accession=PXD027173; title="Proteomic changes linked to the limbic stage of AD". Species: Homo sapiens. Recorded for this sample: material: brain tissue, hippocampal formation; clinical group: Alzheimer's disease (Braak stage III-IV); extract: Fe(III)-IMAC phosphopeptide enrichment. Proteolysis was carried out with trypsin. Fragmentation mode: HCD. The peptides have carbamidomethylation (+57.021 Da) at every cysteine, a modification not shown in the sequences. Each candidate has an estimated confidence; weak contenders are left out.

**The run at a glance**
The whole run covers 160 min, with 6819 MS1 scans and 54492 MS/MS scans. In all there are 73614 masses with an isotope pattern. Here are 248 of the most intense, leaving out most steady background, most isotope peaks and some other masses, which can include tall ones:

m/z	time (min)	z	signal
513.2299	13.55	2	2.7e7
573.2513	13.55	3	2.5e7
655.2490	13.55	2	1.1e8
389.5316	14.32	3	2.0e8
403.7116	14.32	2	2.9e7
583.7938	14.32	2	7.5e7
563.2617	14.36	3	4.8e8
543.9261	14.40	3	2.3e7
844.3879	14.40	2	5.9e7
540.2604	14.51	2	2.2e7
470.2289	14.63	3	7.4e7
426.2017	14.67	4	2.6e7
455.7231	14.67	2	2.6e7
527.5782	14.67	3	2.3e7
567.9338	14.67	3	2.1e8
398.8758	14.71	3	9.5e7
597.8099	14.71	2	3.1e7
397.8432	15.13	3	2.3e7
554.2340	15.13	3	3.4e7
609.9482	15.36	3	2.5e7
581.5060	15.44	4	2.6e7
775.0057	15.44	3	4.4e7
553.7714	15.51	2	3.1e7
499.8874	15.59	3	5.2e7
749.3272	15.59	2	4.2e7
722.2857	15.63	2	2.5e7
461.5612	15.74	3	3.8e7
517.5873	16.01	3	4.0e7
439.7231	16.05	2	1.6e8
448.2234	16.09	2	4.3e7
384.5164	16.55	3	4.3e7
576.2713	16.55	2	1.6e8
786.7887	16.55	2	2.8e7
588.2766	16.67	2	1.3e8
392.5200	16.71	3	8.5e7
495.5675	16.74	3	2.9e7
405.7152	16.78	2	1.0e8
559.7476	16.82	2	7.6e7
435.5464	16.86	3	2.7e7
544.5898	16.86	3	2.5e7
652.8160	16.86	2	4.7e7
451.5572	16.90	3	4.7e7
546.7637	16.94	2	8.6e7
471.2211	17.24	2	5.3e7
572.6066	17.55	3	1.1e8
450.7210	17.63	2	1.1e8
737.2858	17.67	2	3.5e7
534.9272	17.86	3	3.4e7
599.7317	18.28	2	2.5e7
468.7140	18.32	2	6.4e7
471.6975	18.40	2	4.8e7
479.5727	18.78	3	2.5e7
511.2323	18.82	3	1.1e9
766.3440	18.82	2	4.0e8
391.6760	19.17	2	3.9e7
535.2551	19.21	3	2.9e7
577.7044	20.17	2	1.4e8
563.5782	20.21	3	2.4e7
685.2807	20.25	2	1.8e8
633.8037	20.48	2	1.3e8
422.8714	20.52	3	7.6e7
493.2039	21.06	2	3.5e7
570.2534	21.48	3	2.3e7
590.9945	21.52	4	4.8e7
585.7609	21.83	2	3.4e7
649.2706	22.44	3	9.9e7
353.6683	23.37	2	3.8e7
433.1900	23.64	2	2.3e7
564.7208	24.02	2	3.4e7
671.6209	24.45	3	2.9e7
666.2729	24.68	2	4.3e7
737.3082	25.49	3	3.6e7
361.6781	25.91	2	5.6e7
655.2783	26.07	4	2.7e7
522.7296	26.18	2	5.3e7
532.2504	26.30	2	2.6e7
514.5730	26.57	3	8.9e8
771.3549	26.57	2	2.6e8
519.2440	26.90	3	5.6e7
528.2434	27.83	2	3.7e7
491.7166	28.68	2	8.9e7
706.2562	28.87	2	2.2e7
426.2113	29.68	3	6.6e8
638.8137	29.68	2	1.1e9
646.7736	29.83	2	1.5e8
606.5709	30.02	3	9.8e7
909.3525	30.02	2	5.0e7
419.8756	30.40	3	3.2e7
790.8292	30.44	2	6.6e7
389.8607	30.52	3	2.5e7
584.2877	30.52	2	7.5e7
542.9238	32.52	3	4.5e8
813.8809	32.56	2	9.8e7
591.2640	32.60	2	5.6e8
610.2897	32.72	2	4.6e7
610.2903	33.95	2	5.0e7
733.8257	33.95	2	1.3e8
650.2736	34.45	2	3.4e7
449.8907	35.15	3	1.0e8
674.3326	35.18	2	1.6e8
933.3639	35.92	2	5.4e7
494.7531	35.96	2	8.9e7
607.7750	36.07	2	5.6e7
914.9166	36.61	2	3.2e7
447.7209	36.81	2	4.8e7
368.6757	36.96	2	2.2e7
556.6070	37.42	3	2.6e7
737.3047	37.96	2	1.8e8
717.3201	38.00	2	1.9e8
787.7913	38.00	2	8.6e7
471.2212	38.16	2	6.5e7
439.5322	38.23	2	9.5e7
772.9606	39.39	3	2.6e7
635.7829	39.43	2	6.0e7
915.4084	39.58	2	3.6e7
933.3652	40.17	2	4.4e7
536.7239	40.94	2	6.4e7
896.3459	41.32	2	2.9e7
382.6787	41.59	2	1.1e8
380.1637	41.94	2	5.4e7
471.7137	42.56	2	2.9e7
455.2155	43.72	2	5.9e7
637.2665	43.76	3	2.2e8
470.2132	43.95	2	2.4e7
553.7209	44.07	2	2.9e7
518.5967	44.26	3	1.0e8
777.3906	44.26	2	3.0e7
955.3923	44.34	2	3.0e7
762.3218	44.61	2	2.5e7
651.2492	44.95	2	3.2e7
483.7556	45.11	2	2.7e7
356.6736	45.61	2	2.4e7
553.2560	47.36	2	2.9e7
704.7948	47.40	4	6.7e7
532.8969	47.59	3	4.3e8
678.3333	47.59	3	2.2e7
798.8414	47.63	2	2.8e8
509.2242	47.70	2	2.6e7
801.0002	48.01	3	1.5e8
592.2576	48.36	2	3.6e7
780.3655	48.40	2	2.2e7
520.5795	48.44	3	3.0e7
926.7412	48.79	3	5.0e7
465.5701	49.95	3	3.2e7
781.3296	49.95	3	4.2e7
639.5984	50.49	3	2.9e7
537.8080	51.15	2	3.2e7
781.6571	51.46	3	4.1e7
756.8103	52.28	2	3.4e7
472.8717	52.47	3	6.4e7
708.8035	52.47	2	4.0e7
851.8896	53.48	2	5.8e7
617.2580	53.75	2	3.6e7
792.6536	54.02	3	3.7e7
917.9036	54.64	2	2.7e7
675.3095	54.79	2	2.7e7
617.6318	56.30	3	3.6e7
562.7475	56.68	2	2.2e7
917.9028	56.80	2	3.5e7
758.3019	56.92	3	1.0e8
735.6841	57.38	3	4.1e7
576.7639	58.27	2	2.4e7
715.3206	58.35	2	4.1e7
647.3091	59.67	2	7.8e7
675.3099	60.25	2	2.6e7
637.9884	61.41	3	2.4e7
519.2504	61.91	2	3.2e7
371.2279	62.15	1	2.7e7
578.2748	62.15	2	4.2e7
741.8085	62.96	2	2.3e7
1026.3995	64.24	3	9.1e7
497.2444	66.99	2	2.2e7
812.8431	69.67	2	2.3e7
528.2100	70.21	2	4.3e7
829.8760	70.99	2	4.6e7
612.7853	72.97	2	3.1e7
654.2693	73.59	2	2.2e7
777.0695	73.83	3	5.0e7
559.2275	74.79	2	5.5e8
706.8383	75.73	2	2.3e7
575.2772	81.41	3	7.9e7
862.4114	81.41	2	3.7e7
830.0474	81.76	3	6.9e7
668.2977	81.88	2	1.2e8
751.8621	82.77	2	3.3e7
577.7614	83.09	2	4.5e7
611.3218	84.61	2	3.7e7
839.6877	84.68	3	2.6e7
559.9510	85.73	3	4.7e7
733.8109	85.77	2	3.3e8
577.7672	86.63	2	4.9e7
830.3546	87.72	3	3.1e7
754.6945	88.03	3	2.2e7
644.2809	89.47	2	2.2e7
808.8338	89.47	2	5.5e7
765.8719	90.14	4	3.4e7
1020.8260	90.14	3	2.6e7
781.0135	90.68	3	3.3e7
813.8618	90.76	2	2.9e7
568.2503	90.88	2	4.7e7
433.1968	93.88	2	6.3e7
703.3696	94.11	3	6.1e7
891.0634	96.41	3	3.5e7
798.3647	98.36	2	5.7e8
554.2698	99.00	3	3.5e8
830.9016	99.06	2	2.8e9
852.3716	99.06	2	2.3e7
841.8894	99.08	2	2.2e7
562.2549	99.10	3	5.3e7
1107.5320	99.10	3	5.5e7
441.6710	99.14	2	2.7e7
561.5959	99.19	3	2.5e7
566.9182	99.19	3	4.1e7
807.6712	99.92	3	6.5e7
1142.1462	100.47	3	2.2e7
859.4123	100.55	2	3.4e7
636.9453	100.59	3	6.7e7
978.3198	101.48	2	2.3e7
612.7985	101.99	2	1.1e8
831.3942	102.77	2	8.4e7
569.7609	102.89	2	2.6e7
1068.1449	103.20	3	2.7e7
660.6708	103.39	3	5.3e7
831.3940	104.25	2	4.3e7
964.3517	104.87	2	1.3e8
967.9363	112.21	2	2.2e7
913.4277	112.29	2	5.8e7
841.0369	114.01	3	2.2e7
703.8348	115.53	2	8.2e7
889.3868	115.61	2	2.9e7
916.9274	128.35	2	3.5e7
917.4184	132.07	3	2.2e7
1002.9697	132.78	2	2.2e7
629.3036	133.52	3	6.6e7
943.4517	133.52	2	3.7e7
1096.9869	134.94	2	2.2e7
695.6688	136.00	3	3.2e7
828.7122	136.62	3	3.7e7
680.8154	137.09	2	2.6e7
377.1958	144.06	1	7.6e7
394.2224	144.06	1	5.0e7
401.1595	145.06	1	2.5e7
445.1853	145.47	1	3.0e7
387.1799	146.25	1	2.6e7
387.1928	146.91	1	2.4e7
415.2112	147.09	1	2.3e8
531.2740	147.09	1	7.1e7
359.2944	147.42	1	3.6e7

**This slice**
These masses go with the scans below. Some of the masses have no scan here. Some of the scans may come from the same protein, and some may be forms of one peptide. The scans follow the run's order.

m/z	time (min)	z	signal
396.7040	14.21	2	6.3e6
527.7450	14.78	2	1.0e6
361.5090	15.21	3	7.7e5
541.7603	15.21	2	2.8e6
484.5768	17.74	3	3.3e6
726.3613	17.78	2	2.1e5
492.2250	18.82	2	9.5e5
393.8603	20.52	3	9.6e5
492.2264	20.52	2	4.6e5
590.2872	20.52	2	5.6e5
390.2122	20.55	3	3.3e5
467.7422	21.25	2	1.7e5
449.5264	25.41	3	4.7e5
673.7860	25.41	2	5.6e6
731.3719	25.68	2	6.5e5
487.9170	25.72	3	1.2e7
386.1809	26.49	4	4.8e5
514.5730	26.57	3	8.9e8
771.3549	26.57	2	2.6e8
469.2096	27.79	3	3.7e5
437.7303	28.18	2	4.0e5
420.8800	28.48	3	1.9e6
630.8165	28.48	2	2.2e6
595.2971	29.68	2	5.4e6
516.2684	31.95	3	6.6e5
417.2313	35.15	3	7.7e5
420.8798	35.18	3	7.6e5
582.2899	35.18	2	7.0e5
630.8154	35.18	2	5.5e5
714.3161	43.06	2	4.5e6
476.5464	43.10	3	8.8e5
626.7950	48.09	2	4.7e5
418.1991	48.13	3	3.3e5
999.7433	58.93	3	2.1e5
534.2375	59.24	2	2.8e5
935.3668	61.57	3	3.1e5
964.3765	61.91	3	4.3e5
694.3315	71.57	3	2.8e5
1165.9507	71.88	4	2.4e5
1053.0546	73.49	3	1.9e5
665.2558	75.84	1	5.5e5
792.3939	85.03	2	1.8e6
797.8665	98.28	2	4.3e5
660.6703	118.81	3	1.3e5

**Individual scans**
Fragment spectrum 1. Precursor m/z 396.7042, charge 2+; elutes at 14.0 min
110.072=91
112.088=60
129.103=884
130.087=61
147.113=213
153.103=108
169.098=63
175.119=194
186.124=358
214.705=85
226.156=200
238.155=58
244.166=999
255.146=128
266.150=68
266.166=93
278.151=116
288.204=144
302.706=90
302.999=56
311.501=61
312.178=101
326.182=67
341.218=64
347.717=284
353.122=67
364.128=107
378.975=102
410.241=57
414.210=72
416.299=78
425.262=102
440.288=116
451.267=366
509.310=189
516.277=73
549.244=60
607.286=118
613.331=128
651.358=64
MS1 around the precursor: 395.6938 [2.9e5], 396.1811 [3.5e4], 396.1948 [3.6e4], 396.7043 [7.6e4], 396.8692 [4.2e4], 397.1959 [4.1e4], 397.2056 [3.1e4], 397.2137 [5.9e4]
Fragment annotation:
147.113 → y1 +K
244.166 → y2 +P
440.288 → y4 +PV
607.286 → y5 +S[Phospho]
186.124 → b2 +GK
353.122 → b3 +S[Phospho]
549.244 → b5 +PV
129.103 → y1-H2O
130.087 → y1-NH3
226.156 → y2-H2O
509.310 → y5-H3PO4
169.098 → b2-NH3
255.146 → b3-H3PO4
451.267 → b5-H3PO4
347.717 → parent-H3PO4^2+
364.128 → internal S[Phospho]PV
Top hit: GKS[Phospho]PVPK, 98%

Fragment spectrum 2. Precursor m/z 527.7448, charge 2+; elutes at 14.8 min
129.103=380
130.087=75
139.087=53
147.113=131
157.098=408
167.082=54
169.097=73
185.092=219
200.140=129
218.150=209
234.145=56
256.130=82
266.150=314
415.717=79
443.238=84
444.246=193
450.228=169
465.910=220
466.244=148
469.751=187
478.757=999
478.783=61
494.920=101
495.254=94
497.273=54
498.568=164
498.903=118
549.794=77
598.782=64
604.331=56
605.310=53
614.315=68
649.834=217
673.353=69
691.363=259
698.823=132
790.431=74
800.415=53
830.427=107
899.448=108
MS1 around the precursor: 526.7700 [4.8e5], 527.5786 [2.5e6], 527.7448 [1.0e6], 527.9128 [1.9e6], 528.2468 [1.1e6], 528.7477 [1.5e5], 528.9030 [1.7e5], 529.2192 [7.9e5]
Fragment annotation:
147.113 → y1 +K
234.145 → y2 +S
691.363 → y6
790.431 → y7 +V
444.246 → y8^2+ +P
129.103 → y1-H2O
130.087 → y1-NH3
673.353 → y6-H2O
167.082 → b2-H3PO4
266.150 → b3-H3PO4
478.757 → parent-H3PO4^2+
Top hit: S[Phospho]PVEEAKSK, 99%

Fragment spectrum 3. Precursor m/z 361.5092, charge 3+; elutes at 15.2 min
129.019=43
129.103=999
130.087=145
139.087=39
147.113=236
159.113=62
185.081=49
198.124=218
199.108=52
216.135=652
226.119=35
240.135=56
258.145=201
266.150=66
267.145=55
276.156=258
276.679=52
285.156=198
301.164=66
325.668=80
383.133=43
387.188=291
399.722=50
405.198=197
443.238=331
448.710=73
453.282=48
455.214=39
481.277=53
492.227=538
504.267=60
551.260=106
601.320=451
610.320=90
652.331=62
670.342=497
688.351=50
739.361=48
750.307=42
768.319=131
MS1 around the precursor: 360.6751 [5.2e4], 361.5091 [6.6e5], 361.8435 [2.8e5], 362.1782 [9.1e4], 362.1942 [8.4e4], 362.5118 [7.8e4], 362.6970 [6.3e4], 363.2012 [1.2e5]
Fragment annotation:
147.113 → y1 +K
276.156 → y2 +E
405.198 → y3 +E
504.267 → y4 +V
601.320 → y5 +P
301.164 → y5^2+
768.319 → y6 +S[Phospho]
448.710 → y7^2+ +K
492.227 → y8^2+ +S
129.103 → y1-H2O
130.087 → y1-NH3
258.145 → y2-H2O
387.188 → y3-H2O
670.342 → y6-H3PO4
750.307 → y6-H2O
399.722 → y7-H3PO4^2+
443.238 → y8-H3PO4^2+
481.277 → b5-H3PO4
159.113 → a2
198.124 → internal SK-H2O
216.135 → internal SK
383.133 → internal SKS[Phospho]
455.214 → internal PVEE
Top hit: VSKS[Phospho]PVEEK, 99%

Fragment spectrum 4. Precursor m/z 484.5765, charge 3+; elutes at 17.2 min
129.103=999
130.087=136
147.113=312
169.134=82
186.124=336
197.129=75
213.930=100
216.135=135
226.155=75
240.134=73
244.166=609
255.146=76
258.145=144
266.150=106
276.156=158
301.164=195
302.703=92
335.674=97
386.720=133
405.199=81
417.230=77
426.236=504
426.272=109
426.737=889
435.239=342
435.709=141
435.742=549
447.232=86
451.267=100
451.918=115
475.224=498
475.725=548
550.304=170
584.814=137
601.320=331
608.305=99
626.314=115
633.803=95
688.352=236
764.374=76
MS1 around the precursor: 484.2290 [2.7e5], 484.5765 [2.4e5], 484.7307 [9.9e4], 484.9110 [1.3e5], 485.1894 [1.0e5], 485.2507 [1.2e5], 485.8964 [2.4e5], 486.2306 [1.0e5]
Against scan 3, this peptide measures about 369.20 Da heavier. The peaks in common include that scan's y1, y2, y3, y5 and y5^2+.
Fragment annotation:
147.113 → y1 +K
276.156 → y2 +E
405.199 → y3 +E
601.320 → y5 +PV
301.164 → y5^2+
688.352 → y6 +S
550.304 → y10^2+
633.803 → y11^2+ +S[Phospho]
186.124 → b2 +GK
764.374 → b7
129.103 → y1-H2O
130.087 → y1-NH3
258.145 → y2-H2O
335.674 → y6-H2O^2+
584.814 → y11-H3PO4^2+
255.146 → b3-H3PO4
451.267 → b5-H3PO4
451.918 → parent-H3PO4^3+
Top hit: GKS[Phospho]PVSKSPVEEK, 99%

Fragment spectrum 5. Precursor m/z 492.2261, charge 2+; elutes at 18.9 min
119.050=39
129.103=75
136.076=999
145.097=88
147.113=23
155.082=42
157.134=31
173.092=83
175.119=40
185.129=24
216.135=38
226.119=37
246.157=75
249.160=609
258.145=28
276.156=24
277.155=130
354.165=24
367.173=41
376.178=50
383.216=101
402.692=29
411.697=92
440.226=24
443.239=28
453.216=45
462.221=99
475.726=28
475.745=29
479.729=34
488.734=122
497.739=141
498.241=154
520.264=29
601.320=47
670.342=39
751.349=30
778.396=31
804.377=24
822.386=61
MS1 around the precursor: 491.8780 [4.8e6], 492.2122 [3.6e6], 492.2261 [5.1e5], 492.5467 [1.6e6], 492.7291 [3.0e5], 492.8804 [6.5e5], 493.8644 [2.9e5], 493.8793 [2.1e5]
Compared with scan 3, this peptide measures about 99.07 Da lighter. Shared peaks include scan 3's y1, y2 and y5.
Fragment annotation:
147.113 → y1 +K
276.156 → y2 +E
601.320 → y5 +PVE
216.135 → b2 +SK
129.103 → y1-H2O
258.145 → y2-H2O
670.342 → y6-H3PO4
443.239 → parent-H3PO4^2+
Top hit: SKS[Phospho]PVEEK, 70%

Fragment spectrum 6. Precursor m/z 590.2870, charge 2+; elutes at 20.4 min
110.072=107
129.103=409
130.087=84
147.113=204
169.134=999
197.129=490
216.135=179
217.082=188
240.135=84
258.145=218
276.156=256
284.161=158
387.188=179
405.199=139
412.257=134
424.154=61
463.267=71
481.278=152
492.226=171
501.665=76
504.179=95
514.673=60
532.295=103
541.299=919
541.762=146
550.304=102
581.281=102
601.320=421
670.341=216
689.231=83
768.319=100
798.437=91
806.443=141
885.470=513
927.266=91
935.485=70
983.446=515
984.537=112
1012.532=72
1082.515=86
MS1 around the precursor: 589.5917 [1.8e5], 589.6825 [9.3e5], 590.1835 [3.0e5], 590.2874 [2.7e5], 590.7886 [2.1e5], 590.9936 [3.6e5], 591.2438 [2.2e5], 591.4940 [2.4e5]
Compared with scan 3, the neutral mass is about 97.05 Da heavier. Recurring here: that scan's y1, y2, y3, y5, y6 and y8^2+.
Fragment annotation:
147.113 → y1 +K
276.156 → y2 +E
405.199 → y3 +E
601.320 → y5 +PV
768.319 → y6 +S[Phospho]
983.446 → y8 +SK
492.226 → y8^2+
1082.515 → y9 +V
541.762 → y9^2+
197.129 → b2 +PV
284.161 → b3 +S
412.257 → b4 +K
129.103 → y1-H2O
130.087 → y1-NH3
258.145 → y2-H2O
387.188 → y3-H2O
670.341 → y6-H3PO4
798.437 → y7-H3PO4
885.470 → y8-H3PO4
984.537 → y9-H3PO4
481.278 → b5-H3PO4
806.443 → b8-H3PO4
935.485 → b9-H3PO4
169.134 → a2
541.299 → parent-H3PO4^2+
581.281 → parent-H2O^2+
216.135 → internal SK
Top hit: PVSKS[Phospho]PVEEK, 99%

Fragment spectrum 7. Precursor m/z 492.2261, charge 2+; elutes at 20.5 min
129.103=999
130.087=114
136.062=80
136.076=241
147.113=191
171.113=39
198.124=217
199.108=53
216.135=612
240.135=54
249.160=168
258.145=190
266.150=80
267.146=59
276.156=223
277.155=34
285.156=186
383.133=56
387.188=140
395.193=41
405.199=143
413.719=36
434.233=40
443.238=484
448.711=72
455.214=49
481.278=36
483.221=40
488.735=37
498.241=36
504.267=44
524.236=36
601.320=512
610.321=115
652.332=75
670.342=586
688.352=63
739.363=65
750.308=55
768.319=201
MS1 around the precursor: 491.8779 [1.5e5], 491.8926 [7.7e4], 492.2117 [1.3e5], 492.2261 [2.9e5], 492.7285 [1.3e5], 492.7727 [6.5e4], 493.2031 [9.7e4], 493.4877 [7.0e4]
Compared with scan 3, this peptide measures about 99.07 Da lighter. The peaks in common include scan 3's y1, y2, y3, y4, y5, y6 and y7^2+.
Fragment annotation:
147.113 → y1 +K
276.156 → y2 +E
405.199 → y3 +E
504.267 → y4 +V
601.320 → y5 +P
768.319 → y6 +S[Phospho]
448.711 → y7^2+ +K
216.135 → b2 +SK
383.133 → b3 +S[Phospho]
129.103 → y1-H2O
130.087 → y1-NH3
258.145 → y2-H2O
387.188 → y3-H2O
670.342 → y6-H3PO4
750.308 → y6-H2O
198.124 → b2-H2O
199.108 → b2-NH3
285.156 → b3-H3PO4
481.278 → b5-H3PO4
610.321 → b6-H3PO4
739.363 → b7-H3PO4
443.238 → parent-H3PO4^2+
483.221 → parent-H2O^2+
455.214 → internal PVEE
Top hit: SKS[Phospho]PVEEK, 99%

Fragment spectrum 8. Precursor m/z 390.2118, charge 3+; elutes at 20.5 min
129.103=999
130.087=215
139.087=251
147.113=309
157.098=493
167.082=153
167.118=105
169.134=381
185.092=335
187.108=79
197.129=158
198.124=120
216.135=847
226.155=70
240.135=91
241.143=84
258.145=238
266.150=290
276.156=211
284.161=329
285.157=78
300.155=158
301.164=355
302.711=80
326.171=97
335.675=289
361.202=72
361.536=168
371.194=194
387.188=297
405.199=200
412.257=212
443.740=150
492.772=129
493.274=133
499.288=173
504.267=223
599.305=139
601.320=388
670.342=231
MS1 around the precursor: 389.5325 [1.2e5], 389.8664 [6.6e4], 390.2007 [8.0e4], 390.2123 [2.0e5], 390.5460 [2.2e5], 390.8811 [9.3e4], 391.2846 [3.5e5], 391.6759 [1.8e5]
Relative to scan 6, the neutral mass is about 10.95 Da lighter. The peaks in common include that scan's y1, y2, y3 and y5.
Fragment annotation:
147.113 → y1 +K
276.156 → y2 +E
405.199 → y3 +E
504.267 → y4 +V
601.320 → y5 +P
301.164 → y5^2+
670.342 → y6 +S[Dehydrated]
335.675 → y6^2+
492.772 → y9^2+ +VSK
361.202 → y10^3+ +P
185.092 → b2 +SP
284.161 → b3 +V
371.194 → b4 +S
499.288 → b5 +K
129.103 → y1-H2O
130.087 → y1-NH3
258.145 → y2-H2O
387.188 → y3-H2O
167.082 → b2-H2O
266.150 → b3-H2O
241.143 → b5-H2O^2+
157.098 → a2
169.134 → internal PV-CO
187.108 → internal VS
197.129 → internal PV
198.124 → internal KS[Dehydrated]
216.135 → internal SK
285.157 → internal SKS[Dehydrated]
326.171 → internal PVE
412.257 → internal PVSK
493.274 → y9^2+ 13C
Top hit: SPVSKS[Dehydrated]PVEEK, 85%

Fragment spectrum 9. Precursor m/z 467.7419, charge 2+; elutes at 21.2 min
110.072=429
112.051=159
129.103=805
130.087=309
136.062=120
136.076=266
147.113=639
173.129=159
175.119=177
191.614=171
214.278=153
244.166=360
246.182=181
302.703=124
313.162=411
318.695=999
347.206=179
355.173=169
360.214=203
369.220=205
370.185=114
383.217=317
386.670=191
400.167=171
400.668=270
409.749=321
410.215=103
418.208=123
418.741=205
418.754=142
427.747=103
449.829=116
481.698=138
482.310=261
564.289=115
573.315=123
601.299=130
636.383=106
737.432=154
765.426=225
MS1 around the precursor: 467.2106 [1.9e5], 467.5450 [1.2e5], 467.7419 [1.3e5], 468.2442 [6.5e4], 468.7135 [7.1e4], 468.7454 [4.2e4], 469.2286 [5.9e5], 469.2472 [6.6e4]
Fragment annotation:
147.113 → y1 +K
246.182 → y2 +V
418.208 → y7^2+
129.103 → y1-H2O
130.087 → y1-NH3
636.383 → y6-H3PO4
318.695 → y6-H3PO4^2+
737.432 → y7-H3PO4
369.220 → y7-H3PO4^2+
173.129 → a2
418.754 → parent-H3PO4^2+
110.072 → H immonium
Top hit: VTS[Phospho]HAIVK, 95%

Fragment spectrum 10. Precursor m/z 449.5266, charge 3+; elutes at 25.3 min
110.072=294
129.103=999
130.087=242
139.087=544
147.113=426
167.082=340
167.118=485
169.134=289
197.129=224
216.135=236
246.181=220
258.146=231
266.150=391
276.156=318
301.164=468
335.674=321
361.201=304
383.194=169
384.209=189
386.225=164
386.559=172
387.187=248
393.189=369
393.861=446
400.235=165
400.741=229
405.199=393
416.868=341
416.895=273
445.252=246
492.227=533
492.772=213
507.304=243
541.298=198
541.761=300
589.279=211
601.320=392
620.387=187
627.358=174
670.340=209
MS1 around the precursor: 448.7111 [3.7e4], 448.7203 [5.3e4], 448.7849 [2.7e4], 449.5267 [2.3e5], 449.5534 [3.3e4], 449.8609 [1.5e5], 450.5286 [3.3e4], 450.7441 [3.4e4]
Relative to scan 4, this peptide measures about 105.15 Da lighter. Shared peaks include scan 4's y1, y2, y3, y5 and y5^2+.
Fragment annotation:
147.113 → y1 +K
276.156 → y2 +E
405.199 → y3 +E
601.320 → y5 +PV
301.164 → y5^2+
492.227 → y8^2+ +SKS[Phospho]
541.761 → y9^2+ +V
393.861 → y10^3+ +P
129.103 → y1-H2O
130.087 → y1-NH3
258.146 → y2-H2O
387.187 → y3-H2O
670.340 → y6-H3PO4
335.674 → y6-H3PO4^2+
492.772 → y9-H3PO4^2+
541.298 → y10-H3PO4^2+
167.082 → b2-H3PO4
266.150 → b3-H3PO4
416.868 → parent-H3PO4^3+
169.134 → internal PV-CO
197.129 → internal PV
216.135 → internal SK
Top hit: S[Phospho]PVSKS[Phospho]PVEEK, 98%

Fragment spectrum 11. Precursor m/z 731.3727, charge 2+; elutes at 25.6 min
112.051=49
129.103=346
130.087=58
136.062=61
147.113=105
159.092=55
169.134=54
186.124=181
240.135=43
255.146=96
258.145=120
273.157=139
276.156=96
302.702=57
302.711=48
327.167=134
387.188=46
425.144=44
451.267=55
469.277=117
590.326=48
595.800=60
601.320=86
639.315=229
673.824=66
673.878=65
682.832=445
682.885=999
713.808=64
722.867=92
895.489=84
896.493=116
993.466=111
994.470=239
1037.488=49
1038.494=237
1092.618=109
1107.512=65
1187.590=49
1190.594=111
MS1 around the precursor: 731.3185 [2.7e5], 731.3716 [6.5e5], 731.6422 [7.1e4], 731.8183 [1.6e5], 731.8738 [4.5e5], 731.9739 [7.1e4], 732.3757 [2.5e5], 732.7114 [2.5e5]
Fragment annotation:
147.113 → y1 +K
276.156 → y2 +E
601.320 → y5 +PVE
993.466 → y8 +PKS[Phospho]
186.124 → b2 +GK
273.157 → b3 +S
469.277 → b5 +PV
129.103 → y1-H2O
130.087 → y1-NH3
258.145 → y2-H2O
387.188 → y3-H2O
895.489 → y8-H3PO4
255.146 → b3-H2O
451.267 → b5-H2O
Top hit: GKSPVPKS[Phospho]PVEEK, 99%

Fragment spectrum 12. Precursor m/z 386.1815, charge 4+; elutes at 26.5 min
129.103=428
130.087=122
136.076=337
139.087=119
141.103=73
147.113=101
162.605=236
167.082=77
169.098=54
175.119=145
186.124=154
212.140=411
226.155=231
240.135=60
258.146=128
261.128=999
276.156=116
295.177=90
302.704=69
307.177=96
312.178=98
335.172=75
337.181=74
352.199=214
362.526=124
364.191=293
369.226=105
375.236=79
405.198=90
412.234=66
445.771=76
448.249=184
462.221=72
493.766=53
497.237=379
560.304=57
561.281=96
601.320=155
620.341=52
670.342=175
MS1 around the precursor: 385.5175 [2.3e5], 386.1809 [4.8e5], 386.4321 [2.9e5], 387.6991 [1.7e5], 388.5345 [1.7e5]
Compared with scan 11, this peptide measures about 79.97 Da heavier. Recurring here: that scan's b2, y1, y2 and y5.
Fragment annotation:
147.113 → y1 +K
276.156 → y2 +E
405.198 → y3 +E
601.320 → y5 +PV
497.237 → y8^2+ +PKS[Phospho]
186.124 → b2 +GK
129.103 → y1-H2O
130.087 → y1-NH3
258.146 → y2-H2O
670.342 → y6-H3PO4
448.249 → y8-H3PO4^2+
169.098 → b2-NH3
352.199 → b4-H3PO4
Top hit: GKS[Phospho]PVPKS[Phospho]PVEEK, 99%

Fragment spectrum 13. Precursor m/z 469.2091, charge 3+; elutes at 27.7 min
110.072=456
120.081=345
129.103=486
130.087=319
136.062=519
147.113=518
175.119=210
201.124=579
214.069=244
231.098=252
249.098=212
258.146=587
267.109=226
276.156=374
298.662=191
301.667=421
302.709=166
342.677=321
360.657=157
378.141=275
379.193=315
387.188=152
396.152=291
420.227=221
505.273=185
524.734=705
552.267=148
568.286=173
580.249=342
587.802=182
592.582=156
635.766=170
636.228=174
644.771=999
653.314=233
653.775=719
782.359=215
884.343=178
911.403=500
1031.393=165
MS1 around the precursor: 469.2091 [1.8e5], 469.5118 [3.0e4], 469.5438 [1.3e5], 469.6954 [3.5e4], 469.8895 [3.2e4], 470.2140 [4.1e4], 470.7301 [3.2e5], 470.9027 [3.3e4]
Fragment annotation:
147.113 → y1 +K
276.156 → y2 +E
552.267 → y4 +FE
653.314 → y5 +T
782.359 → y6 +E
911.403 → y7 +E
524.734 → y8^2+ +H
653.775 → y10^2+ +EE
129.103 → y1-H2O
130.087 → y1-NH3
258.146 → y2-H2O
387.188 → y3-H2O
580.249 → y9-H2O^2+
644.771 → y10-H2O^2+
201.124 → a2
231.098 → internal ET
249.098 → internal EH-H2O
267.109 → internal EH
378.141 → internal EEH-H2O
396.152 → internal EEH
110.072 → H immonium
120.081 → F immonium
Top hit: VEEHEETFEEK, 99%

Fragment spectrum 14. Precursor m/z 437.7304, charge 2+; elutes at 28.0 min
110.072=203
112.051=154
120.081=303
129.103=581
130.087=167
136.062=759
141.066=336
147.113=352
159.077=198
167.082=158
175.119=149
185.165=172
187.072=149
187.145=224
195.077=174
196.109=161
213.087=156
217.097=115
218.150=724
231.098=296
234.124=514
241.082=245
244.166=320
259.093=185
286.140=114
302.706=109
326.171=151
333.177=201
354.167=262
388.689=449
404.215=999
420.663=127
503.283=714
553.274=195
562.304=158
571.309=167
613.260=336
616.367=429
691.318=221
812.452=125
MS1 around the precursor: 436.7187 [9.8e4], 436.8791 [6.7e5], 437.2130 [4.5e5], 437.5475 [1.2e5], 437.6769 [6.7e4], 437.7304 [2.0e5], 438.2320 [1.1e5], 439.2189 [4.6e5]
Fragment annotation:
147.113 → y1 +K
218.150 → y2 +A
333.177 → y3 +D
404.215 → y4 +A
503.283 → y5 +V
616.367 → y6 +L
259.093 → b2 +EE
129.103 → y1-H2O
130.087 → y1-NH3
241.082 → b2-H2O
354.167 → b3-H2O
231.098 → a2
286.140 → internal VAD
Top hit: EELVADAK, 99%

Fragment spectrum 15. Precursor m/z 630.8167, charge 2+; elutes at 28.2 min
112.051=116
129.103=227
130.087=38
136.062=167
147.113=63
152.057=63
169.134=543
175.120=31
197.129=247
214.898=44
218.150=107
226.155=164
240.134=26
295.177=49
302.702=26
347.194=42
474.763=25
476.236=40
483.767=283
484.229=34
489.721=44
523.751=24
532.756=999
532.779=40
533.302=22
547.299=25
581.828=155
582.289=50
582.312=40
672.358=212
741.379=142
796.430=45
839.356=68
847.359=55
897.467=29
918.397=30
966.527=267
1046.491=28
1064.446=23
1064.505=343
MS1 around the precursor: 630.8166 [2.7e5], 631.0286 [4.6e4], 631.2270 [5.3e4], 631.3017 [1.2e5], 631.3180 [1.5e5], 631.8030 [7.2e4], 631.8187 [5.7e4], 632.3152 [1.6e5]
Fragment annotation:
147.113 → y1 +K
218.150 → y2 +A
347.194 → y3 +E
476.236 → y4 +E
672.358 → y6 +PV
839.356 → y7 +S[Phospho]
484.229 → y8^2+ +K
1064.505 → y9 +P
532.756 → y9^2+
582.289 → y10^2+ +V
197.129 → b2 +PV
129.103 → y1-H2O
130.087 → y1-NH3
741.379 → y7-H3PO4
966.527 → y9-H3PO4
1046.491 → y9-H2O
483.767 → y9-H3PO4^2+
523.751 → y9-H2O^2+
533.302 → y10-H3PO4^2+
169.134 → a2
581.828 → parent-H3PO4^2+
226.155 → internal PK
Top hit: PVPKS[Phospho]PVEEAK, 99%

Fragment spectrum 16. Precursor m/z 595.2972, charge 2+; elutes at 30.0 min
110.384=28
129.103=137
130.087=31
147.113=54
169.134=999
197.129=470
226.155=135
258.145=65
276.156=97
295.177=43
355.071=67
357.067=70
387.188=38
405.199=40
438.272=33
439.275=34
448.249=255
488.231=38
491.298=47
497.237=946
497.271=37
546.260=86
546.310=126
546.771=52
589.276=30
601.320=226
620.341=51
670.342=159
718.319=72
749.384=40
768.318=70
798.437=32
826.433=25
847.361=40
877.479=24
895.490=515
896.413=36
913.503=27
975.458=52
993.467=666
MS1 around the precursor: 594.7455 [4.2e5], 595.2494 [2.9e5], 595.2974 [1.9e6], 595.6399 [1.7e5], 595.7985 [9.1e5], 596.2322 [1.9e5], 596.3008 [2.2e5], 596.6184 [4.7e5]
Compared with scan 11, the neutral mass is about 272.15 Da lighter. The peaks in common include that scan's y1, y2, y5 and y8. Shifted by that mass: scan 11's b5 to 197.129 (b2 here).
Fragment annotation:
147.113 → y1 +K
276.156 → y2 +E
405.199 → y3 +E
601.320 → y5 +PV
768.318 → y6 +S[Phospho]
896.413 → y7 +K
993.467 → y8 +P
497.237 → y8^2+
546.771 → y9^2+ +V
197.129 → b2 +PV
589.276 → b5 +PKS[Phospho]
129.103 → y1-H2O
130.087 → y1-NH3
258.145 → y2-H2O
387.188 → y3-H2O
670.342 → y6-H3PO4
798.437 → y7-H3PO4
895.490 → y8-H3PO4
975.458 → y8-H2O
448.249 → y8-H3PO4^2+
488.231 → y8-H2O^2+
491.298 → b5-H3PO4
169.134 → a2
546.310 → parent-H3PO4^2+
226.155 → internal PK
718.319 → internal PKS[Phospho]PVE
Top hit: PVPKS[Phospho]PVEEK, 99%

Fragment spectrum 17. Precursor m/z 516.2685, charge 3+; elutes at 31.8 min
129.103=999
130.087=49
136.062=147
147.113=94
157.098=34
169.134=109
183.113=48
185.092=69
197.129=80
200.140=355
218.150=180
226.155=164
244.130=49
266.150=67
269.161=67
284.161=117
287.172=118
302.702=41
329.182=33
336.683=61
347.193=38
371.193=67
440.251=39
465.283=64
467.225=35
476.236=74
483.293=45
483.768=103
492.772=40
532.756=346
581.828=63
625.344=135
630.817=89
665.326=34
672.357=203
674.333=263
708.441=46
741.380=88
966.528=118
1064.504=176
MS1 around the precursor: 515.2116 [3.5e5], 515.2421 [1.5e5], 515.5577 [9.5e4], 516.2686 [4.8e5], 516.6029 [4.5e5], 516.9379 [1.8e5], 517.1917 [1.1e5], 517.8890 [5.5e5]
Against scan 15, the neutral mass is about 286.16 Da heavier. The peaks in common include that scan's y1, y2, y3, y4, y6, y9 and y9^2+. Moved by the same mass: that scan's b2 to 483.293 (b5 here).
Fragment annotation:
147.113 → y1 +K
218.150 → y2 +A
347.193 → y3 +E
476.236 → y4 +E
672.357 → y6 +PV
336.683 → y6^2+
1064.504 → y9 +PKS[Phospho]
532.756 → y9^2+
630.817 → y11^2+ +PV
674.333 → y12^2+ +S
200.140 → b2 +AK
287.172 → b3 +S
483.293 → b5 +PV
708.441 → b7 +PK
665.326 → b12^2+
129.103 → y1-H2O
130.087 → y1-NH3
329.182 → y3-H2O
741.380 → y7-H3PO4
371.193 → y7-H3PO4^2+
966.528 → y9-H3PO4
483.768 → y9-H3PO4^2+
581.828 → y11-H3PO4^2+
625.344 → y12-H3PO4^2+
183.113 → b2-NH3
269.161 → b3-H2O
465.283 → b5-H2O
157.098 → internal SP-CO
169.134 → internal PV-CO
185.092 → internal SP
197.129 → internal PV
226.155 → internal PK
266.150 → internal SPV-H2O
284.161 → internal SPV
Top hit: AKSPVPKS[Phospho]PVEEAK, 99%

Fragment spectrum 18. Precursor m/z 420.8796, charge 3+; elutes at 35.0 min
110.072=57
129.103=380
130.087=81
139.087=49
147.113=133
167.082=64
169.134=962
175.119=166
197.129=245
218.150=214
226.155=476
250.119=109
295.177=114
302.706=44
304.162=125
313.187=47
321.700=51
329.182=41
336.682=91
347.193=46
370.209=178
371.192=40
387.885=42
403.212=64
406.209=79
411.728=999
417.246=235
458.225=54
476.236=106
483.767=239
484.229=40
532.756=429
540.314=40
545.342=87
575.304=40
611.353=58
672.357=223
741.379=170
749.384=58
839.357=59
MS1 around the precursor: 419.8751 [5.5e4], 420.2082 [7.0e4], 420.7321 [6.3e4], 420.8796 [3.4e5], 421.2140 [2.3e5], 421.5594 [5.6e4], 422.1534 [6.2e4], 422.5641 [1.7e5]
Same neutral mass as scan 15, in a different charge state, but 7 min later. The peaks in common include that scan's y1, y2, y3, y4, y6, y7, y8^2+ and y9^2+.
Fragment annotation:
147.113 → y1 +K
218.150 → y2 +A
347.193 → y3 +E
476.236 → y4 +E
575.304 → y5 +V
672.357 → y6 +P
336.682 → y6^2+
839.357 → y7 +S[Phospho]
484.229 → y8^2+ +K
532.756 → y9^2+ +P
197.129 → b2 +PV
129.103 → y1-H2O
130.087 → y1-NH3
329.182 → y3-H2O
458.225 → y4-H2O
741.379 → y7-H3PO4
371.192 → y7-H3PO4^2+
483.767 → y9-H3PO4^2+
169.134 → a2
226.155 → internal PK
Top hit: PVPKS[Phospho]PVEEAK, 99%

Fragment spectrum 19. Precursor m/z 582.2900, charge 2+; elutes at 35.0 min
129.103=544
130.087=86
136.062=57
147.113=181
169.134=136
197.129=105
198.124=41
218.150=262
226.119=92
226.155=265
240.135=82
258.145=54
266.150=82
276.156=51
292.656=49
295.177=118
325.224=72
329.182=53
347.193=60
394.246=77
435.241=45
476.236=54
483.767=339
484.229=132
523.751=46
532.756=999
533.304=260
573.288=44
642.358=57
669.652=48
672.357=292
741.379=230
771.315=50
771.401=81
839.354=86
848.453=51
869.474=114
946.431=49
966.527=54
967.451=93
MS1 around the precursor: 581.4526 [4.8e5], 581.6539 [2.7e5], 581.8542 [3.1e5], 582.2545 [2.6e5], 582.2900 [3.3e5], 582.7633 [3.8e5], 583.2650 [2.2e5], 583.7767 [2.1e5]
Compared with scan 18, the neutral mass is about 97.05 Da lighter. The two peak together, so the shorter may have broken off the longer in the ion source. Shared peaks include scan 18's y1, y2, y3, y4, y6, y7, y8^2+ and y9^2+.
Fragment annotation:
147.113 → y1 +K
218.150 → y2 +A
347.193 → y3 +E
476.236 → y4 +E
672.357 → y6 +PV
839.354 → y7 +S[Phospho]
967.451 → y8 +K
484.229 → y8^2+
532.756 → y9^2+ +P
197.129 → b2 +VP
325.224 → b3 +K
946.431 → b8
129.103 → y1-H2O
130.087 → y1-NH3
329.182 → y3-H2O
741.379 → y7-H3PO4
869.474 → y8-H3PO4
435.241 → y8-H3PO4^2+
966.527 → y9-H3PO4
483.767 → y9-H3PO4^2+
523.751 → y9-H2O^2+
394.246 → b4-H3PO4
848.453 → b8-H3PO4
169.134 → a2
533.304 → parent-H3PO4^2+
573.288 → parent-H2O^2+
226.155 → internal PK
Top hit: VPKS[Phospho]PVEEAK, 99%

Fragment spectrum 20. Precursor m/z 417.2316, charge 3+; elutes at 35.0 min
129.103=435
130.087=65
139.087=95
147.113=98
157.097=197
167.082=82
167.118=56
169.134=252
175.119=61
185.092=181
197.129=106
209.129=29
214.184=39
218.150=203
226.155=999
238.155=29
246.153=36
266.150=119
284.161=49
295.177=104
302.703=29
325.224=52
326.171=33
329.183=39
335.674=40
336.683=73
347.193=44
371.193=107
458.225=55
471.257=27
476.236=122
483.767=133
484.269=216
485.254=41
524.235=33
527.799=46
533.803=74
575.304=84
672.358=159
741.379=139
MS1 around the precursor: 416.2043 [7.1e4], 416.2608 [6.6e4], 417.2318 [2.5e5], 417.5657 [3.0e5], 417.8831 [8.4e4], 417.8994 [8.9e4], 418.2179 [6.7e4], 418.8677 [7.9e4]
Compared with scan 18, this peptide measures about 10.94 Da lighter. Shared peaks include scan 18's y1, y2, y3, y4, y5, y6 and y6^2+.
Fragment annotation:
147.113 → y1 +K
218.150 → y2 +A
347.193 → y3 +E
476.236 → y4 +E
575.304 → y5 +V
672.358 → y6 +P
336.683 → y6^2+
741.379 → y7 +S[Dehydrated]
371.193 → y7^2+
483.767 → y9^2+ +PK
185.092 → b2 +SP
284.161 → b3 +V
129.103 → y1-H2O
130.087 → y1-NH3
329.183 → y3-H2O
458.225 → y4-H2O
167.082 → b2-H2O
266.150 → b3-H2O
246.153 → b5-H2O^2+
157.097 → a2
169.134 → internal PV-CO
197.129 → internal PV
226.155 → internal PK
295.177 → internal PKS[Dehydrated]
325.224 → internal VPK
326.171 → internal PVE
Top hit: SPVPKS[Dehydrated]PVEEAK, 90%

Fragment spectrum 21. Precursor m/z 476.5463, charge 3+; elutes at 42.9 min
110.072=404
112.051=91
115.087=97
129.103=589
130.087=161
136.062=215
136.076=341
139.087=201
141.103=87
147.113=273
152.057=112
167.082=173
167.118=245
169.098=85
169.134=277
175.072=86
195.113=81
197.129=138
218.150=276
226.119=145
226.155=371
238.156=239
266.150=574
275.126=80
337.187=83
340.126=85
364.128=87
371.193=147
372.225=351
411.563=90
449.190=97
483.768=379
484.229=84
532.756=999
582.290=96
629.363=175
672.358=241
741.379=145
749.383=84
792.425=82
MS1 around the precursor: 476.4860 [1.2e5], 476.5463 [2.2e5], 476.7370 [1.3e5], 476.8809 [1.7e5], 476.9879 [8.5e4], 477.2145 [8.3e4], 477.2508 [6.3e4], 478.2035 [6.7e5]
Against scan 17, this peptide measures about 119.17 Da lighter. Shared peaks include that scan's y1, y2, y6 and y9^2+. Moved by the same mass: that scan's b5 to 364.128 (b3 here).
Fragment annotation:
147.113 → y1 +K
218.150 → y2 +A
672.358 → y6
484.229 → y8^2+ +KS[Phospho]
532.756 → y9^2+ +P
582.290 → y10^2+ +V
364.128 → b3 +S[Phospho]PV
129.103 → y1-H2O
130.087 → y1-NH3
741.379 → y7-H3PO4
371.193 → y7-H3PO4^2+
483.768 → y9-H3PO4^2+
167.082 → b2-H3PO4
266.150 → b3-H3PO4
169.134 → internal PV-CO
197.129 → internal PV
226.155 → internal PK
Top hit: S[Phospho]PVPKS[Phospho]PVEEAK, 99%

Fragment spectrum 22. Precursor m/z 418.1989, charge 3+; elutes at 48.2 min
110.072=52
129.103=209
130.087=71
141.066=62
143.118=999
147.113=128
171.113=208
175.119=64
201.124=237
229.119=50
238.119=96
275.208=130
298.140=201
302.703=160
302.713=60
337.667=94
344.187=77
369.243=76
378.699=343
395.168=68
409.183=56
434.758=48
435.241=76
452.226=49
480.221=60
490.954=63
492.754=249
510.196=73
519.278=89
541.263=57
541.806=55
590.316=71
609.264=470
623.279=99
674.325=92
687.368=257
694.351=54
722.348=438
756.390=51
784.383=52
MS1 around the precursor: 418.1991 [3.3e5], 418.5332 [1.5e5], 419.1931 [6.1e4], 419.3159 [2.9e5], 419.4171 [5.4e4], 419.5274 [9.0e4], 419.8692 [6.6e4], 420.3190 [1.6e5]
Fragment annotation:
147.113 → y1 +K
275.208 → y2 +K
519.278 → y4 +DE
590.316 → y5 +A
687.368 → y6 +P
344.187 → y6^2+
171.113 → b2 +GL
129.103 → y1-H2O
130.087 → y1-NH3
756.390 → y7-H3PO4
378.699 → y7-H3PO4^2+
435.241 → y8-H3PO4^2+
492.754 → y9-H3PO4^2+
143.118 → a2
201.124 → internal LD-CO
229.119 → internal LD
541.263 → internal PADEK
Top hit: GLDLS[Phospho]PADEKK, 99%

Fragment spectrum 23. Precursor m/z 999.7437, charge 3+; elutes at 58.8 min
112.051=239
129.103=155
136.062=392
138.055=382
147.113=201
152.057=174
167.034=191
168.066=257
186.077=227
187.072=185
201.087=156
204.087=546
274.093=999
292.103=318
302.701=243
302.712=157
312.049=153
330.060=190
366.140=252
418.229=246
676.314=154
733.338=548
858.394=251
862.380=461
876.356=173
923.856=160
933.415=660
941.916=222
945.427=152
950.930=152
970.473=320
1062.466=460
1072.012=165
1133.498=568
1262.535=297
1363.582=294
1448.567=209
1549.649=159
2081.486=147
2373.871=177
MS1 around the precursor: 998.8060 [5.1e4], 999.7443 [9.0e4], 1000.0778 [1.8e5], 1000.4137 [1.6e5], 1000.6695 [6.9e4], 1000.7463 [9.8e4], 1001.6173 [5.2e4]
Fragment annotation:
147.113 → y1 +K
418.229 → y4 +AEA
676.314 → y6 +EE
733.338 → y7 +G
862.380 → y8 +E
933.415 → y9 +A
1062.466 → y10 +E
1133.498 → y11 +A
1262.535 → y12 +E
1363.582 → y13 +T
1549.649 → y15 +GE
187.072 → b2 +EG
876.356 → b8
1448.567 → b13
129.103 → y1-H2O
923.856 → b17-H2O^2+
201.087 → internal EA
Top hit: EGSSEKEEGEQEEGETEAEAEGEEAEAK, 90%

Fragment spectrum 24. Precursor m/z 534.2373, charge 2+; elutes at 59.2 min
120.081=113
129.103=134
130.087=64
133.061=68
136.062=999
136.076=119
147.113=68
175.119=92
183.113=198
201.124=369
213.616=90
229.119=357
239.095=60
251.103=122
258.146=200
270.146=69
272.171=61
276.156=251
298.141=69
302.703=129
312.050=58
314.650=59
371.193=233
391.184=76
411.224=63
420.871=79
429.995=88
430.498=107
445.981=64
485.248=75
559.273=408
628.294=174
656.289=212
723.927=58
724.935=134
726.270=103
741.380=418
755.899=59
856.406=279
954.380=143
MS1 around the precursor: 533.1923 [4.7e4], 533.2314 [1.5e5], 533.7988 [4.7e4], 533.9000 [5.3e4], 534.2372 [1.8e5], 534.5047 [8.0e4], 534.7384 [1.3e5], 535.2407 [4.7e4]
Fragment annotation:
147.113 → y1 +K
276.156 → y2 +E
391.184 → y3 +D
559.273 → y5 +PA
726.270 → y6 +S[Phospho]
954.380 → y8 +DL
229.119 → b2 +LD
129.103 → y1-H2O
130.087 → y1-NH3
258.146 → y2-H2O
628.294 → y6-H3PO4
314.650 → y6-H3PO4^2+
741.380 → y7-H3PO4
371.193 → y7-H3PO4^2+
856.406 → y8-H3PO4
411.224 → b4-H3PO4
201.124 → a2
485.248 → parent-H3PO4^2+
Top hit: LDLS[Phospho]PADEK, 99%

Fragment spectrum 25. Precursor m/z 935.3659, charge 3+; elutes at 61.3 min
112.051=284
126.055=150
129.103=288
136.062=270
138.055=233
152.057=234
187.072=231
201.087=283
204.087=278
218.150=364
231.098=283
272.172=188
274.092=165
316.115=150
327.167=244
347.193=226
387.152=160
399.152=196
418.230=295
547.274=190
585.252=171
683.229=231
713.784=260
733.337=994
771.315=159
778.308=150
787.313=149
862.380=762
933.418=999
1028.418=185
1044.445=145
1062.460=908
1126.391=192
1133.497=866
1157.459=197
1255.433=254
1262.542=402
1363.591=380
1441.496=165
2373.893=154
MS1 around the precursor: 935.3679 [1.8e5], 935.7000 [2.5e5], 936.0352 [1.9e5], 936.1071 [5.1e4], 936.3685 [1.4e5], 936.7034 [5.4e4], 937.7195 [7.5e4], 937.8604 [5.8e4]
Against scan 23, this peptide measures about 193.13 Da lighter. Recurring here: scan 23's y4, y7, y8, y9, y10, y11, y12 and y13. Shifted by that mass: that scan's b8 to 683.229 (b5 here), b13 to 1255.433 (b10 here).
Fragment annotation:
218.150 → y2 +AK
347.193 → y3 +E
418.230 → y4 +A
547.274 → y5 +E
733.337 → y7 +GE
862.380 → y8 +E
933.418 → y9 +A
1062.460 → y10 +E
1133.497 → y11 +A
1262.542 → y12 +E
1363.591 → y13 +T
683.229 → b5
1126.391 → b9
1255.433 → b10 +E
1441.496 → b12 +GE
129.103 → y1-H2O
1044.445 → y10-H2O
327.167 → b3-H3PO4
585.252 → b5-H3PO4
771.315 → b7-H3PO4
1028.418 → b9-H3PO4
1157.459 → b10-H3PO4
787.313 → b14-H3PO4^2+
187.072 → internal EG
201.087 → internal EA
231.098 → internal ET
316.115 → internal EEG
387.152 → internal EQE
Top hit: S[Phospho]EKEEGEQEEGETEAEAEGEEAEAK, 99%

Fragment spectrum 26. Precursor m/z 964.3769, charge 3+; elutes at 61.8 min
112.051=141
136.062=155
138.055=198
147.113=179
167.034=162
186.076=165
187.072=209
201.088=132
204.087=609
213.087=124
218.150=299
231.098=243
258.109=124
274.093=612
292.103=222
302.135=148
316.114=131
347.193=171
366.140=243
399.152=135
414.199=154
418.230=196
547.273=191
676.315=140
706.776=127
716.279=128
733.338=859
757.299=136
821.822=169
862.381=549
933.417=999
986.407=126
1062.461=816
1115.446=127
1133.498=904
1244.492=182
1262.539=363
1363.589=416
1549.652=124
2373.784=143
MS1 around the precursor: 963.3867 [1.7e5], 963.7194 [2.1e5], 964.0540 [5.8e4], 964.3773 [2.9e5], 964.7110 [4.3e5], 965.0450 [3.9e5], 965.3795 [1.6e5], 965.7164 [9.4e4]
Relative to scan 25, this peptide measures about 87.03 Da heavier. The peaks in common include scan 25's y5, y7, y8, y9, y10, y11, y12 and y13.
Fragment annotation:
147.113 → y1 +K
218.150 → y2 +A
347.193 → y3 +E
418.230 → y4 +A
547.273 → y5 +E
676.315 → y6 +E
733.338 → y7 +G
862.381 → y8 +E
933.417 → y9 +A
1062.461 → y10 +E
1133.498 → y11 +A
1262.539 → y12 +E
1363.589 → y13 +T
1549.652 → y15 +GE
414.199 → b4-H3PO4
986.407 → b9-H3PO4
1115.446 → b10-H3PO4
1244.492 → b11-H3PO4
187.072 → internal EG
201.088 → internal EA
213.087 → internal ET-H2O
231.098 → internal ET
258.109 → internal EQ
302.135 → internal TEA
316.114 → internal EEG
Top hit: SS[Phospho]EKEEGEQEEGETEAEAEGEEAEAK, 55% / S[Phospho]SEKEEGEQEEGETEAEAEGEEAEAK, 40%
Too few site-determining ions to place the modification firmly.

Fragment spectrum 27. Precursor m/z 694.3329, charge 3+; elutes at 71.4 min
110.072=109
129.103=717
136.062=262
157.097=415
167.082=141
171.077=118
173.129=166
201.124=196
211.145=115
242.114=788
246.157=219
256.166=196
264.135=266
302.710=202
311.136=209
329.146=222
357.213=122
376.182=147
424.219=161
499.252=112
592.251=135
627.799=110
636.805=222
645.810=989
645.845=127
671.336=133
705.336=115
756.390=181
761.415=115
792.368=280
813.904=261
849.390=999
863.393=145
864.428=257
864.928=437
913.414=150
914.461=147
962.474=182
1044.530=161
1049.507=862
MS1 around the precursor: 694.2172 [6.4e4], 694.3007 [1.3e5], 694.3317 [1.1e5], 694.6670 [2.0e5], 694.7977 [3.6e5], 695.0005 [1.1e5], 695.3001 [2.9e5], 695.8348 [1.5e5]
Fragment annotation:
376.182 → y4
761.415 → y7 +EKK
1044.530 → y10 +PAD
913.414 → y17^2+
157.097 → b2 +GV
256.166 → b3 +V
357.213 → b4 +T
671.336 → y13-H3PO4^2+
756.390 → y15-H3PO4^2+
813.904 → y16-H3PO4^2+
864.428 → y17-H3PO4^2+
129.103 → a2
864.928 → y17-H3PO4^2+ 13C
Top hit: GVVTN[Deamidated]GLDLS[Phospho]PADEKKGGDK, 90%

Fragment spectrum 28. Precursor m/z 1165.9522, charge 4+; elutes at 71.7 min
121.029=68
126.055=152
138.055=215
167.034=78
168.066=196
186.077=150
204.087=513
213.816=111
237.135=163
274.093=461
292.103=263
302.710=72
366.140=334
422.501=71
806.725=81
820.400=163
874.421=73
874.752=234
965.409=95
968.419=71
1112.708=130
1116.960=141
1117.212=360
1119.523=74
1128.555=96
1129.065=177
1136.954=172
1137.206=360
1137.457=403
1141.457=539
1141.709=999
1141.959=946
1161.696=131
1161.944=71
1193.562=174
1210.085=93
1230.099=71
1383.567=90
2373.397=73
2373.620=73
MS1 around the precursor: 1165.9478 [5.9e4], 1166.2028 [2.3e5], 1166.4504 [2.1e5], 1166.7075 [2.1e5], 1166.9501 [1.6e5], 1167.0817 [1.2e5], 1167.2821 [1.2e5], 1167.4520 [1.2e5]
Fragment annotation: -
Top hit: unassigned

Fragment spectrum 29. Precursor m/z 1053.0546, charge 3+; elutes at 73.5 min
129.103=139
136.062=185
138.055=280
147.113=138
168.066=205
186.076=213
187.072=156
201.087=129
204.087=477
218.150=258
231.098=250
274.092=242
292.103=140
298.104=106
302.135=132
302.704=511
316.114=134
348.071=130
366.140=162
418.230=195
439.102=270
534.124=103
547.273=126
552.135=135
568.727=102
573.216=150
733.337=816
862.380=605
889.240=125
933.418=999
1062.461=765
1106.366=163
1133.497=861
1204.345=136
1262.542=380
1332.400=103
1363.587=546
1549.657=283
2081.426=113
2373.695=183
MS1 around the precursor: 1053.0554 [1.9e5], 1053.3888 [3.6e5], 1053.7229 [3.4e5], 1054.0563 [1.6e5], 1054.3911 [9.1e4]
Compared with scan 23, the neutral mass is about 159.93 Da heavier. Shared peaks include that scan's y7, y8, y9, y10, y11, y12, y13 and y15.
Fragment annotation:
147.113 → y1 +K
218.150 → y2 +A
418.230 → y4 +AE
547.273 → y5 +E
733.337 → y7 +GE
862.380 → y8 +E
933.418 → y9 +A
1062.461 → y10 +E
1133.497 → y11 +A
1262.542 → y12 +E
1363.587 → y13 +T
1549.657 → y15 +GE
187.072 → b2 +EG
129.103 → y1-H2O
552.135 → b5-H3PO4
889.240 → b7-H2O
1204.345 → b10-H2O
1332.400 → b11-H2O
201.087 → internal EA
231.098 → internal ET
298.104 → internal EEG-H2O
302.135 → internal TEA
316.114 → internal EEG
Top hit: EGS[Phospho]S[Phospho]EKEEGEQEEGETEAEAEGEEAEAK, 99%

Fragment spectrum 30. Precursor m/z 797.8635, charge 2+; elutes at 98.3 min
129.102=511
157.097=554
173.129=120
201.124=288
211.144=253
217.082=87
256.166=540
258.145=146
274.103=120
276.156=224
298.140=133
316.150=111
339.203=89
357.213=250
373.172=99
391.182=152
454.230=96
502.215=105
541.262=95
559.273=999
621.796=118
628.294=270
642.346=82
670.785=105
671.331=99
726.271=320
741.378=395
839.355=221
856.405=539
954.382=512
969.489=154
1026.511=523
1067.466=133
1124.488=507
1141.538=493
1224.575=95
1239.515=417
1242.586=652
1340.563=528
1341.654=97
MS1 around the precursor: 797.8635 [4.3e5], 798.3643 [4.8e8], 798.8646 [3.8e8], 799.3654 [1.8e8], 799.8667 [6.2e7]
Against scan 24, this peptide measures about 527.25 Da heavier. The peaks in common include that scan's y2, y3, y5, y6 and y8.
Fragment annotation:
276.156 → y2 +EK
391.182 → y3 +D
559.273 → y5 +PA
726.271 → y6 +S[Phospho]
839.355 → y7 +L
954.382 → y8 +D
1067.466 → y9 +L
1124.488 → y10 +G
157.097 → b2 +GV
256.166 → b3 +V
357.213 → b4 +T
258.145 → y2-H2O
373.172 → y3-H2O
541.262 → y5-H2O
628.294 → y6-H3PO4
741.378 → y7-H3PO4
856.405 → y8-H3PO4
969.489 → y9-H3PO4
1026.511 → y10-H3PO4
339.203 → b4-H2O
454.230 → b5-NH3
129.102 → a2
173.129 → internal VT-CO
201.124 → internal VT
Top hit: GVVTNGLDLS[Phospho]PADEK, 90%

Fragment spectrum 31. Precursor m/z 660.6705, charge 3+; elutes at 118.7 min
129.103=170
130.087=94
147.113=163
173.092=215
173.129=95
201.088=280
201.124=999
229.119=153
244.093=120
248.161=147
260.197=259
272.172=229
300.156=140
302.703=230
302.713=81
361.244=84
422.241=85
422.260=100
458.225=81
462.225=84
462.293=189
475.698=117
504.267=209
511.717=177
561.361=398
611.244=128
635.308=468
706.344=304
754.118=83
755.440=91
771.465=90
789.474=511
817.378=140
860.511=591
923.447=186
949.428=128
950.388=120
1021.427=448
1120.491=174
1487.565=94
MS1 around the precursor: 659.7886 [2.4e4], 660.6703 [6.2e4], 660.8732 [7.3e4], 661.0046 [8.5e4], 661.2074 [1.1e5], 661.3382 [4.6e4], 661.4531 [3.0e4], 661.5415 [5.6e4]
Fragment annotation:
147.113 → y1 +K
248.161 → y2 +T
361.244 → y3 +I
462.293 → y4 +T
561.361 → y5 +V
789.474 → y7 +EV
860.511 → y8 +A
201.088 → b2 +AE
950.388 → b8
475.698 → b8^2+
1021.427 → b9 +A
1120.491 → b10 +V
129.103 → y1-H2O
130.087 → y1-NH3
771.465 → y7-H2O
422.241 → y8-NH3^2+
923.447 → b9-H3PO4
462.225 → b9-H3PO4^2+
173.092 → a2
173.129 → internal VT-CO
201.124 → internal VT
229.119 → internal EV
300.156 → internal EAV
458.225 → internal KEEA
Top hit: AES[Phospho]PVKEEAVAEVVTITK, 99%

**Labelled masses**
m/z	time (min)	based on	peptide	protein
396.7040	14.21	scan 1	GKS[Phospho]PVPK	NEFM
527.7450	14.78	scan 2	S[Phospho]PVEEAKSK	NEFM
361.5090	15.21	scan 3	VSKS[Phospho]PVEEK	NEFM
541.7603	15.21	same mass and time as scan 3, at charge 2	VSKS[Phospho]PVEEK	NEFM
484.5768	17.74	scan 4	GKS[Phospho]PVSKSPVEEK	NEFM
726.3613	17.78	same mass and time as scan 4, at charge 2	GKS[Phospho]PVSKSPVEEK	NEFM
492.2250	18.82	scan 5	SKS[Phospho]PVEEK (uncertain)	NEFM, if the peptide is right
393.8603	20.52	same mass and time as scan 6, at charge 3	PVSKS[Phospho]PVEEK	NEFM
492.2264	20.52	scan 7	SKS[Phospho]PVEEK	NEFM
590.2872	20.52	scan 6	PVSKS[Phospho]PVEEK	NEFM
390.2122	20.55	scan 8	SPVSKS[Dehydrated]PVEEK	NEFM
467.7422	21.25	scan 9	VTS[Phospho]HAIVK	NEFM
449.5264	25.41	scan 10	S[Phospho]PVSKS[Phospho]PVEEK	NEFM
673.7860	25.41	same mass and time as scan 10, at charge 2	S[Phospho]PVSKS[Phospho]PVEEK	NEFM
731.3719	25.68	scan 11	GKSPVPKS[Phospho]PVEEK	NEFM
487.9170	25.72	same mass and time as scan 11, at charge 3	GKSPVPKS[Phospho]PVEEK	NEFM
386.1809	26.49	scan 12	GKS[Phospho]PVPKS[Phospho]PVEEK	NEFM
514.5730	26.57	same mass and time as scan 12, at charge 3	GKS[Phospho]PVPKS[Phospho]PVEEK	NEFM
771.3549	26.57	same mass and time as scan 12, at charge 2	GKS[Phospho]PVPKS[Phospho]PVEEK	NEFM
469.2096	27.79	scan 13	VEEHEETFEEK	NEFM
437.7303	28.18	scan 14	EELVADAK	NEFM
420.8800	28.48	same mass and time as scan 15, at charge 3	PVPKS[Phospho]PVEEAK	NEFM
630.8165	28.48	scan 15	PVPKS[Phospho]PVEEAK	NEFM
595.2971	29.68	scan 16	PVPKS[Phospho]PVEEK	NEFM
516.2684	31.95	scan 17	AKSPVPKS[Phospho]PVEEAK	NEFM
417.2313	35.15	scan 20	SPVPKS[Dehydrated]PVEEAK	NEFM
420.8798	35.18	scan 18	PVPKS[Phospho]PVEEAK	NEFM
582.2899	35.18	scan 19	VPKS[Phospho]PVEEAK	NEFM
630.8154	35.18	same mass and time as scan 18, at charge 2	PVPKS[Phospho]PVEEAK	NEFM
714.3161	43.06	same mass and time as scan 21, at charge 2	S[Phospho]PVPKS[Phospho]PVEEAK	NEFM
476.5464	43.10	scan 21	S[Phospho]PVPKS[Phospho]PVEEAK	NEFM
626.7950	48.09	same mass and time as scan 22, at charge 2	GLDLS[Phospho]PADEKK	NEFM
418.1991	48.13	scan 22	GLDLS[Phospho]PADEKK	NEFM
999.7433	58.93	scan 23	EGSSEKEEGEQEEGETEAEAEGEEAEAK	NEFM
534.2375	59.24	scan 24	LDLS[Phospho]PADEK	NEFM
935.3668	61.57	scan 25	S[Phospho]EKEEGEQEEGETEAEAEGEEAEAK	NEFM
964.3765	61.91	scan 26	SS[Phospho]EKEEGEQEEGETEAEAEGEEAEAK (site uncertain)	NEFM
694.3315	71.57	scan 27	GVVTN[Deamidated]GLDLS[Phospho]PADEKKGGDK	NEFM
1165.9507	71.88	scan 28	not assigned	-
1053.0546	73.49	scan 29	EGS[Phospho]S[Phospho]EKEEGEQEEGETEAEAEGEEAEAK	NEFM
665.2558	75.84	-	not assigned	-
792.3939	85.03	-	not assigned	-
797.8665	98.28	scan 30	GVVTNGLDLS[Phospho]PADEK	NEFM
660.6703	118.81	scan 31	AES[Phospho]PVKEEAVAEVVTITK	NEFM

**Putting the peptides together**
- Scans 1, 2, 3, 4, 6, 7, 8, 9, 10, 11, 12, 13, 14, 15, 16, 17, 18, 19, 20, 21, 22, 23, 24, 25, 26, 27, 29, 30 and 31: 24 peptides of Neurofilament medium polypeptide (NEFM, P07197). These scans cover residues 556-583, 599-606, 616-638, 665-693, 734-751, 828-847, 883-893 and 903-910 of its 916 residues. Scan 5 may belong here too.